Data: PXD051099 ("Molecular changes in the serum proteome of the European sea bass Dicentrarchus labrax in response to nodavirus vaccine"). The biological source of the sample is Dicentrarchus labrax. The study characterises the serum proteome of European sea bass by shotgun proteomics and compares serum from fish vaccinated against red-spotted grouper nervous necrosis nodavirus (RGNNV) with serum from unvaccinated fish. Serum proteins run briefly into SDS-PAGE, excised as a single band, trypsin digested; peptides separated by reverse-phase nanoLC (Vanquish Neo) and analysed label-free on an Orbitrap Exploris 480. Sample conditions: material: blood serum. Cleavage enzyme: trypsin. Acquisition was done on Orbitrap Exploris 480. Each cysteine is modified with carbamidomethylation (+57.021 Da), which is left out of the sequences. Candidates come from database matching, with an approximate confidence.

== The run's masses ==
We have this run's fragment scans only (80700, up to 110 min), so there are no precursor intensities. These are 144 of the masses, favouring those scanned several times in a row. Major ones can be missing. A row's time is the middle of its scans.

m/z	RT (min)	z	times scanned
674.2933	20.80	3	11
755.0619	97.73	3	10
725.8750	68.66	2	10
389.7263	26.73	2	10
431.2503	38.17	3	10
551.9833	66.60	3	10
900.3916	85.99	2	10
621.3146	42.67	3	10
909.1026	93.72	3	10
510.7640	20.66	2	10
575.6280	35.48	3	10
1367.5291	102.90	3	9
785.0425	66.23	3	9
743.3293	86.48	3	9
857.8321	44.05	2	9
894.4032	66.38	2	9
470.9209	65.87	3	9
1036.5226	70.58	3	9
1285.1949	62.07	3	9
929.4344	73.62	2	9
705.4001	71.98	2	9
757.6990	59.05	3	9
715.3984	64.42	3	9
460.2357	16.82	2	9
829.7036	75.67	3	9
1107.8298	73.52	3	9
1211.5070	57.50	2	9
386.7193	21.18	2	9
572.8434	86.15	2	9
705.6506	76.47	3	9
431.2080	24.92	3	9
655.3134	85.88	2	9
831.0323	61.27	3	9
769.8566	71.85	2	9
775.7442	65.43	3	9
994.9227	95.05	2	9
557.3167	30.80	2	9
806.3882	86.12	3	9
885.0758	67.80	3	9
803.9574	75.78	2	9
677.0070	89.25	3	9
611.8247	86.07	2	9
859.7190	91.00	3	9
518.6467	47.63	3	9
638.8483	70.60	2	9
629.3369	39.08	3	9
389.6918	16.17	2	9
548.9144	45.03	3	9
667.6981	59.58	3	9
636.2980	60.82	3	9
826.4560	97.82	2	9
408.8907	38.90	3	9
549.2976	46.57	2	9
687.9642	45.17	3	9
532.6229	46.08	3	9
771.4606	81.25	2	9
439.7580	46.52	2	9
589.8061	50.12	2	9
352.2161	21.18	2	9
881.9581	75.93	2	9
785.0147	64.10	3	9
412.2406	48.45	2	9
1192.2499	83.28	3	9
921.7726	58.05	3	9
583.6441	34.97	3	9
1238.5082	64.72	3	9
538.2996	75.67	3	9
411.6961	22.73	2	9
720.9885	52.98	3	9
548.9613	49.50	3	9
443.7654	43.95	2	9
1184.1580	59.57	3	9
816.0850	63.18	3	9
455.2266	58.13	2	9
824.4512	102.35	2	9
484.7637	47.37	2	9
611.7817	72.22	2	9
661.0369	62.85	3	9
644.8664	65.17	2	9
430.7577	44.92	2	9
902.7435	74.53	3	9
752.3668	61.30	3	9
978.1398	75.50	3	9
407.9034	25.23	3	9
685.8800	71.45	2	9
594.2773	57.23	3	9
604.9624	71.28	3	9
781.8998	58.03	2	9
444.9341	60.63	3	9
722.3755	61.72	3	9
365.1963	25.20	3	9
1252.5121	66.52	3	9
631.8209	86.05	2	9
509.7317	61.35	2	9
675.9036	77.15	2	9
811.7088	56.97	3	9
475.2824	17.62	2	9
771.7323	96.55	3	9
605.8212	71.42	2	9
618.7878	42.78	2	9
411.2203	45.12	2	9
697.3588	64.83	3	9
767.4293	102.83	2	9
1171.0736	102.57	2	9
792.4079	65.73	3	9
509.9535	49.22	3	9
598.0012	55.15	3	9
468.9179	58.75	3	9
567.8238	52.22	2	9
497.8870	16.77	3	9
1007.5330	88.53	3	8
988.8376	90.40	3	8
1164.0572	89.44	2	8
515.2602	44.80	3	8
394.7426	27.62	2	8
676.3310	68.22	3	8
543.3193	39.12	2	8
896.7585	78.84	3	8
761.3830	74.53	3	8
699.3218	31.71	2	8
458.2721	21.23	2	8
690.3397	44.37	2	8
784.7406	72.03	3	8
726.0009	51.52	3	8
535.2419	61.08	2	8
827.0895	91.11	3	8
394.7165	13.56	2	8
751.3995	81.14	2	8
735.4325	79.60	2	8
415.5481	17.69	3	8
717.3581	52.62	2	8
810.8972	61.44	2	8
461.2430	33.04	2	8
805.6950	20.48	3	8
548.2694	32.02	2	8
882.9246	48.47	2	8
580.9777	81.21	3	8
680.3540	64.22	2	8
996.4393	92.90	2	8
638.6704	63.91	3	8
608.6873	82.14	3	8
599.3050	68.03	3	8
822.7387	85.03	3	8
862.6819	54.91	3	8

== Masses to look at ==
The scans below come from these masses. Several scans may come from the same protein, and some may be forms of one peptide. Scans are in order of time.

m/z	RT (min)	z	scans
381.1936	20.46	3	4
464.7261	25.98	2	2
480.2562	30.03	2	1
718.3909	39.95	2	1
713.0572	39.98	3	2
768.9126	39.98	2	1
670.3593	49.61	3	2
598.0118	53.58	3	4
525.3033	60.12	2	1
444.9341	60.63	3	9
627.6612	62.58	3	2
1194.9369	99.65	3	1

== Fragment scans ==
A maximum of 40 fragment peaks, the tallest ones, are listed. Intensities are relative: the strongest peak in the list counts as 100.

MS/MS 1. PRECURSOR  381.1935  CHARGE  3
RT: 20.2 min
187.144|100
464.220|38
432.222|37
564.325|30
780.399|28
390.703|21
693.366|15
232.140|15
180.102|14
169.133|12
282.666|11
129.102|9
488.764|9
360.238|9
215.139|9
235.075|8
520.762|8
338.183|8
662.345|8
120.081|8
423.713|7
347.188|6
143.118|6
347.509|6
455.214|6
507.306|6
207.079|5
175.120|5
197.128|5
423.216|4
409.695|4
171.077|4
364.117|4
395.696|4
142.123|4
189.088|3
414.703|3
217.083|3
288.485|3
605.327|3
What each peak is: 187.144 (a2), 464.220 (y8^2+), 432.222 (y8-64^2+), 564.325 (y5), 780.399 (y7), 390.703 (y7^2+), 693.366 (y6), 232.140 (y2), 282.666 (y5^2+), 488.764 (y9-64^2+), 360.238 (y3), 215.139 (b2), 235.075 (internal-M[Oxidation]S), 520.762 (y9^2+), 338.183 (y6-18^2+), 120.081 (imm. F), 347.188 (y6^2+), 347.509 (y9^3+), 455.214 (y8-18^2+), 507.306 (y4), 207.079 (internal-M[Oxidation]S-28), 175.120 (y1), 197.128 (b2-18), 364.117 (internal-M[Oxidation]SE), 189.088 (internal-SE-28), 217.083 (internal-SE)
Peptide: TLM[Oxidation]SEGFKGR 99%
Source protein: Prothrombin (f2, A0A8C4GZG9)

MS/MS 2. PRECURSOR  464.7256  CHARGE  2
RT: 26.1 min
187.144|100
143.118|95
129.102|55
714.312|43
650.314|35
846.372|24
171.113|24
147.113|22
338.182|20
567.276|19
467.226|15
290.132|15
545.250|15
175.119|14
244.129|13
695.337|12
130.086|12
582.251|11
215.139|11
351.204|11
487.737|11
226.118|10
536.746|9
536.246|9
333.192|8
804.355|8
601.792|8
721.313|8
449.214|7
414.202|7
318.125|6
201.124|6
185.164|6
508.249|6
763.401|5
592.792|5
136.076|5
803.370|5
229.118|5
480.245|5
Relative to scan 1, the neutral mass is about 213.12 Da lighter. Shared peaks include scan 1's b2. Moved by the same mass, divided by the ion's charge: scan 1's y3 to 147.113 (y1 here), y5 to 351.204 (y3 here), y6 to 480.245 (y4 here), y7 to 567.276 (y5 here), y9^2+ to 414.202 (y7^2+ here).
What each peak is: 187.144 (a2), 129.102 (y1-18), 714.312 (y6), 650.314 (y6-64), 147.113 (y1), 567.276 (y5), 130.086 (y1-17), 215.139 (b2), 351.204 (y3), 333.192 (y3-18), 414.202 (y7^2+), 763.401 (y7-64), 480.245 (y4)
Peptide: TLM[Oxidation]SEGFK 99%
Source protein: Prothrombin (f2, A0A8C4GZG9)

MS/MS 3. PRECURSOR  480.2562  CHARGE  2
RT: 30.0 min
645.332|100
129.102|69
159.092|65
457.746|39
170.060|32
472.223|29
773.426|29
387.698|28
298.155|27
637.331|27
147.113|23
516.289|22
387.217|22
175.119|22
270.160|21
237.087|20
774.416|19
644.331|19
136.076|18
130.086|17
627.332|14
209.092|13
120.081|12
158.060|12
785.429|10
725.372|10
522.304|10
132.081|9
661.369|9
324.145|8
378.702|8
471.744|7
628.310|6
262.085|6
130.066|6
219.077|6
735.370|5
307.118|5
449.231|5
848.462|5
What each peak is: 645.332 (y5), 159.092 (imm. W), 773.426 (y6), 298.155 (b2-17), 516.289 (y4), 387.217 (y6^2+), 175.119 (y1), 378.702 (y6-17^2+), 471.744 (precursor-17^2+), 628.310 (y5-17)
Peptide: WKENLNR 98%
Source protein: Prothrombin (f2, A0A8C4GZG9)

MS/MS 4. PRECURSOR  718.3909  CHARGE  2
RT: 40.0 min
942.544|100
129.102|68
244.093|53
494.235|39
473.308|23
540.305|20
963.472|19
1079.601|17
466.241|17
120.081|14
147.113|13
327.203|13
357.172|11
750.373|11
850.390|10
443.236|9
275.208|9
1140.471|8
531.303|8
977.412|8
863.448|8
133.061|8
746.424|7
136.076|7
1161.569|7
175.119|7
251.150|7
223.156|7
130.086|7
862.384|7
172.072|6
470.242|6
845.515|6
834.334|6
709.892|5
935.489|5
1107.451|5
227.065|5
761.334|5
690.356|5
What each peak is: 942.544 (y8), 129.102 (y1-18), 244.093 (b2), 494.235 (b4), 473.308 (y4), 540.305 (y9^2+), 963.472 (b8), 1079.601 (y9), 466.241 (a4), 147.113 (y1), 327.203 (internal-PTK), 357.172 (b3), 850.390 (b7), 275.208 (y2), 531.303 (y9-18^2+), 746.424 (y6), 1161.569 (b10), 251.150 (internal-IH), 223.156 (internal-IH-28), 130.086 (y1-17), 470.242 (internal-PVCL), 227.065 (b2-17), 690.356 (b6)
Peptide: DQIHPVCLPTKK 99%
Source protein: Prothrombin (f2, A0A8C4GZG9)

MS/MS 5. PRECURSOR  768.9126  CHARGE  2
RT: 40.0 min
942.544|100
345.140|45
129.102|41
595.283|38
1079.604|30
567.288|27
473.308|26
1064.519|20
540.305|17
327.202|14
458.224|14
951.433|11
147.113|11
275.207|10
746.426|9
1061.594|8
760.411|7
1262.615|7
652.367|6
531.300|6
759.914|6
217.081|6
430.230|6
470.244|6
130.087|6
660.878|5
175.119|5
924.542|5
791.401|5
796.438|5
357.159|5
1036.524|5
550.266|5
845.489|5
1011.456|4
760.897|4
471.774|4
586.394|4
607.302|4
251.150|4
Against scan 4, this peptide measures about 101.04 Da heavier. The peaks in common include that scan's y1, y2, y4, y6, y8, y9 and y9^2+. Moved by the same mass: that scan's b2 to 345.140 (b3 here), b3 to 458.224 (b4 here), b4 to 595.283 (b5 here), b6 to 791.401 (b7 here), b7 to 951.433 (b8 here).
What each peak is: 942.544 (y8), 345.140 (b3), 129.102 (y1-18), 595.283 (b5), 1079.604 (y9), 567.288 (a5), 473.308 (y4), 1064.519 (b9), 540.305 (y9^2+), 327.202 (internal-PTK), 458.224 (b4), 951.433 (b8), 147.113 (y1), 275.207 (y2), 746.426 (y6), 1061.594 (y9-18), 760.411 (precursor-18^2+ isotope), 1262.615 (b11), 652.367 (y11-17^2+), 531.300 (y9-18^2+), 759.914 (precursor-18^2+), 217.081 (b2), 430.230 (a4), 470.244 (internal-PVCL), 130.087 (y1-17), 660.878 (y11^2+), 791.401 (b7), 357.159 (internal-PVC), 1036.524 (a9), 845.489 (y7), 471.774 (y8^2+), 586.394 (y5), 251.150 (internal-IH)
Peptide: TDQIHPVCLPTKK 99%
Source protein: Prothrombin (f2, A0A8C4GZG9)

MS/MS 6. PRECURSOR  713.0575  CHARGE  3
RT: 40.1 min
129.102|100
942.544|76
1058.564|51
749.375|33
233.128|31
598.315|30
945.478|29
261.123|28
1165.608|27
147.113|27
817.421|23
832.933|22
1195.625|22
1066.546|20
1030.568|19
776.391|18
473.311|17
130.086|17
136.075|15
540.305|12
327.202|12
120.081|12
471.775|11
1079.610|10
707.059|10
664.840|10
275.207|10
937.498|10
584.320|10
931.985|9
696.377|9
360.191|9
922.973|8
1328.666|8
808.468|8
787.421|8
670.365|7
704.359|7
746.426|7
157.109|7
Relative to scan 5, this peptide measures about 600.34 Da heavier. Shared peaks include that scan's y1, y2, y4, y6, y8, y8^2+, y9 and y9^2+. Moved by the same mass: that scan's b2 to 817.421 (b7 here), b3 to 945.478 (b8 here), b4 to 1058.564 (b9 here), b5 to 1195.625 (b10 here).
What each peak is: 129.102 (y1-18), 942.544 (y8), 1058.564 (b9), 598.315 (b10^2+), 945.478 (b8), 147.113 (y1), 817.421 (b7), 832.933 (b14^2+), 1195.625 (b10), 1030.568 (a9), 776.391 (b13^2+), 473.311 (y4), 130.086 (y1-17), 540.305 (y9^2+), 327.202 (internal-PTK), 120.081 (imm. F), 471.775 (y8^2+), 1079.610 (y9), 707.059 (precursor-18^3+), 275.207 (y2), 584.320 (b5-17), 931.985 (b16^2+), 696.377 (b12^2+), 922.973 (b16-18^2+), 746.426 (y6)
Peptide: RPVTFTDQIHPVCLPTKK 99%
Source protein: Prothrombin (f2, A0A8C4GZG9)

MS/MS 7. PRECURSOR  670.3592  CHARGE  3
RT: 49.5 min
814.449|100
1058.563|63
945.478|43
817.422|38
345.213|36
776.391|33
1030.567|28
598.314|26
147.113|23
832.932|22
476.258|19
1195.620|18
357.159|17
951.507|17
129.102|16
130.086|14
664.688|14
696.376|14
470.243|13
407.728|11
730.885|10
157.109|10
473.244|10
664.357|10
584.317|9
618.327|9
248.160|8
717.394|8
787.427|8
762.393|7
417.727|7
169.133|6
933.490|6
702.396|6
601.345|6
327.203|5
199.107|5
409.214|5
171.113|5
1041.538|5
Compared with scan 6, the neutral mass is about 128.09 Da lighter. Recurring here: that scan's b8, b9, b10, b10^2+, b12^2+, b13^2+, b14^2+ and y1. Shifted by that mass, divided by the ion's charge: scan 6's y4 to 345.213 (y3 here), y6 to 618.327 (y5 here), y8 to 814.449 (y7 here), y8^2+ to 407.728 (y7^2+ here), y9 to 951.507 (y8 here).
What each peak is: 814.449 (y7), 1058.563 (b9), 945.478 (b8), 817.422 (b7), 345.213 (y3), 776.391 (b13^2+), 1030.567 (a9), 598.314 (b10^2+), 147.113 (y1), 832.932 (b14^2+), 476.258 (y8^2+), 1195.620 (b10), 357.159 (internal-PVC), 951.507 (y8), 129.102 (y1-18), 130.086 (y1-17), 664.688 (precursor-17^3+), 696.376 (b12^2+), 470.243 (internal-PVCL), 407.728 (y7^2+), 473.244 (b8^2+), 664.357 (precursor-18^3+), 584.317 (b5-17), 618.327 (y5), 248.160 (y2), 717.394 (y6), 933.490 (y8-18), 702.396 (b6), 601.345 (b5), 327.203 (y3-18), 199.107 (internal-PT), 409.214 (b7^2+), 171.113 (internal-PT-28), 1041.538 (b9-17)
Peptide: RPVTFTDQIHPVCLPTK 99%
Source protein: Prothrombin (f2, A0A8C4GZG9)

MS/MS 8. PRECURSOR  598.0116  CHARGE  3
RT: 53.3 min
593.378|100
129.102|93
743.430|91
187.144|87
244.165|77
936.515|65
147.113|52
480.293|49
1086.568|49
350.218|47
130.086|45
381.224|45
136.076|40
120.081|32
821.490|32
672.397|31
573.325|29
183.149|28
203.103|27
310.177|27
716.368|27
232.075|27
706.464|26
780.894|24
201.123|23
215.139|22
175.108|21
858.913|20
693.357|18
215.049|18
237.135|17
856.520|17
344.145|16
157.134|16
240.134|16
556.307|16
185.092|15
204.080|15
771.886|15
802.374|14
What each peak is: 593.378 (y5), 129.102 (y1-18), 743.430 (b7), 244.165 (y2), 936.515 (y8), 147.113 (y1), 480.293 (y4), 1086.568 (b10), 350.218 (internal-IVH), 130.086 (y1-17), 381.224 (y3), 821.490 (y7), 672.397 (b6), 573.325 (b5), 203.103 (b2), 706.464 (y6), 175.108 (a2), 237.135 (internal-VH), 856.520 (b8), 344.145 (internal-IDD), 185.092 (b2-18)
Peptide: TTEKIVAIDDIIVHPK 99%
Source protein: Prothrombin (f2, A0A8C4GZG9)

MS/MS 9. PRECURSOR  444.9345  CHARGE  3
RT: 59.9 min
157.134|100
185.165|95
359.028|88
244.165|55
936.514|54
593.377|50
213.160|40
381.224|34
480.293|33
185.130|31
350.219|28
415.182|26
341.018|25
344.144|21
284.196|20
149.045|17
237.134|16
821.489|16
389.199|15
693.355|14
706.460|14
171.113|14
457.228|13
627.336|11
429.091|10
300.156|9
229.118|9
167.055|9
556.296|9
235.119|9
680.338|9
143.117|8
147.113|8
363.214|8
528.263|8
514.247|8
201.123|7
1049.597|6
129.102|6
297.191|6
Compared with scan 8, this peptide measures about 459.23 Da lighter. The peaks in common include that scan's y1, y2, y3, y4, y5, y6, y7 and y8. Shifted by that mass: that scan's b6 to 213.160 (b2 here), b7 to 284.196 (b3 here), b10 to 627.336 (b6 here).
What each peak is: 157.134 (internal-AI-28), 185.165 (a2), 244.165 (y2), 936.514 (y8), 593.377 (y5), 213.160 (b2), 381.224 (y3), 480.293 (y4), 185.130 (internal-AI), 350.219 (internal-IVH), 415.182 (internal-AIDD), 344.144 (internal-IDD), 284.196 (b3), 237.134 (internal-VH), 821.489 (y7), 706.460 (y6), 171.113 (internal-VA), 457.228 (internal-IDDI), 627.336 (b6), 300.156 (internal-AID), 229.118 (internal-ID), 235.119 (internal-HP), 143.117 (internal-VA-28), 147.113 (y1), 363.214 (y3-18), 201.123 (internal-ID-28), 1049.597 (y9), 129.102 (y1-18), 297.191 (y5^2+)
Peptide: IVAIDDIIVHPK 99%
Source protein: Prothrombin (f2, A0A8C4GZG9)

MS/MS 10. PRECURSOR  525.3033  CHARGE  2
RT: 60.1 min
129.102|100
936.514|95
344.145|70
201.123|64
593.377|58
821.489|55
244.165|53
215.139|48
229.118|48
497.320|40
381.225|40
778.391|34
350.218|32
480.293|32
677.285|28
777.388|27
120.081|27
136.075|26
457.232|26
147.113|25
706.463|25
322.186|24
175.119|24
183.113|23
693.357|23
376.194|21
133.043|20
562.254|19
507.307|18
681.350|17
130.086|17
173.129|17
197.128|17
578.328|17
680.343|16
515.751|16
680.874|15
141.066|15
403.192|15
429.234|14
Against scan 9, the neutral mass is about 283.19 Da lighter. Recurring here: scan 9's y1, y2, y3, y4, y5, y6, y7 and y8. Shifted by that mass: that scan's b6 to 344.145 (b3 here).
What each peak is: 129.102 (y1-18), 936.514 (y8), 344.145 (b3), 201.123 (a2), 593.377 (y5), 821.489 (y7), 244.165 (y2), 229.118 (b2), 381.225 (y3), 350.218 (internal-IVH), 480.293 (y4), 457.232 (b4), 147.113 (y1), 706.463 (y6), 130.086 (y1-17), 429.234 (a4)
Peptide: IDDIIVHPK 99%
Source protein: Prothrombin (f2, A0A8C4GZG9)

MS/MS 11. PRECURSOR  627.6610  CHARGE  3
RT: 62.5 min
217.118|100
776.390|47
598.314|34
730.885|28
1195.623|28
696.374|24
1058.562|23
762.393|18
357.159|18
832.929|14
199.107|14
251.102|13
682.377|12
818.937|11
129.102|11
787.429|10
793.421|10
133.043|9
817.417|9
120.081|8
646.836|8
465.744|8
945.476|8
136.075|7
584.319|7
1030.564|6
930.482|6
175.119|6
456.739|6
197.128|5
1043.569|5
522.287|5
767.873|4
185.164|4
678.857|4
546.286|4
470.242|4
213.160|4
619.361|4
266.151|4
Relative to scan 7, this peptide measures about 128.09 Da lighter. The peaks in common include that scan's b7, b8, b9, b10, b10^2+, b12^2+, b13^2+ and b14^2+. Shifted by that mass: scan 7's y3 to 217.118 (y2 here).
What each peak is: 217.118 (y2), 776.390 (b13^2+), 598.314 (b10^2+), 1195.623 (b10), 696.374 (b12^2+), 1058.562 (b9), 357.159 (internal-PVC), 832.929 (b14^2+), 199.107 (y2-18), 133.043 (imm. C(cam)), 817.417 (b7), 120.081 (imm. F), 646.836 (b11^2+), 945.476 (b8), 584.319 (b5-17), 1030.564 (a9), 197.128 (internal-PV), 767.873 (b13-17^2+), 470.242 (internal-PVCL)
Peptide: RPVTFTDQIHPVCLPT 99%
Source protein: Prothrombin (f2, A0A8C4GZG9)

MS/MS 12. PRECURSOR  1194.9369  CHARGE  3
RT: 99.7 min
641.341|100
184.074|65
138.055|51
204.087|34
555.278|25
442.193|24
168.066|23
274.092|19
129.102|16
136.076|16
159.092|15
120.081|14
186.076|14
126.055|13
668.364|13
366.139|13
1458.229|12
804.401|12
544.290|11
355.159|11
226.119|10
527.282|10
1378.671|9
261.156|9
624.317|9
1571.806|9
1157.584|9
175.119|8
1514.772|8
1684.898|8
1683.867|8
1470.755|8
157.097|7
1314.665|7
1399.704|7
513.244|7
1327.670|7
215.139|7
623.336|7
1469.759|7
What each peak is: 641.341 (y5), 555.278 (b5), 442.193 (b4), 129.102 (y1-18), 136.076 (imm. Y), 159.092 (imm. W), 668.364 (b6), 804.401 (y6), 544.290 (y4), 355.159 (internal-PQE), 527.282 (a5), 261.156 (y2), 624.317 (y5-17), 1683.867 (y14), 1470.755 (y12 isotope), 157.097 (a2), 1327.670 (y10), 1469.759 (y12)
Peptide: SPQELLCGASLISDQWILTAAHCILYPPWNK with an M+1 precursor 80%; else SPQELLCGASLISDQ[Deamidated]WILTAAHCILYPPWNK 10%
Source protein: Prothrombin (f2, A0A8C4GZG9)

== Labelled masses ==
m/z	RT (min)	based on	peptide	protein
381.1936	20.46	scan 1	TLM[Oxidation]SEGFKGR	Prothrombin (A0A8C4GZG9)
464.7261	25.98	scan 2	TLM[Oxidation]SEGFK	Prothrombin (A0A8C4GZG9)
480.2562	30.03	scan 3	WKENLNR	Prothrombin (A0A8C4GZG9)
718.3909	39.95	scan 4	DQIHPVCLPTKK	Prothrombin (A0A8C4GZG9)
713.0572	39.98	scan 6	RPVTFTDQIHPVCLPTKK	Prothrombin (A0A8C4GZG9)
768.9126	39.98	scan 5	TDQIHPVCLPTKK	Prothrombin (A0A8C4GZG9)
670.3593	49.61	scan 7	RPVTFTDQIHPVCLPTK	Prothrombin (A0A8C4GZG9)
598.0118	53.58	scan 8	TTEKIVAIDDIIVHPK	Prothrombin (A0A8C4GZG9)
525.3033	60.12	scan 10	IDDIIVHPK	Prothrombin (A0A8C4GZG9)
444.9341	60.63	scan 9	IVAIDDIIVHPK	Prothrombin (A0A8C4GZG9)
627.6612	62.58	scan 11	RPVTFTDQIHPVCLPT	Prothrombin (A0A8C4GZG9)
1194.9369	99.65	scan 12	SPQELLCGASLISDQWILTAAHCILYPPWNK with an M+1 precursor (uncertain)	Prothrombin (A0A8C4GZG9)

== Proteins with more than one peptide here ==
- Scans 1, 2, 3, 4, 5, 6, 7, 8, 9, 10, 11 and 12: 12 peptides of Prothrombin (f2, A0A8C4GZG9). These scans cover residues 378-408, 430-445, 448-454, 463-480 and 484-493 of its 618 residues.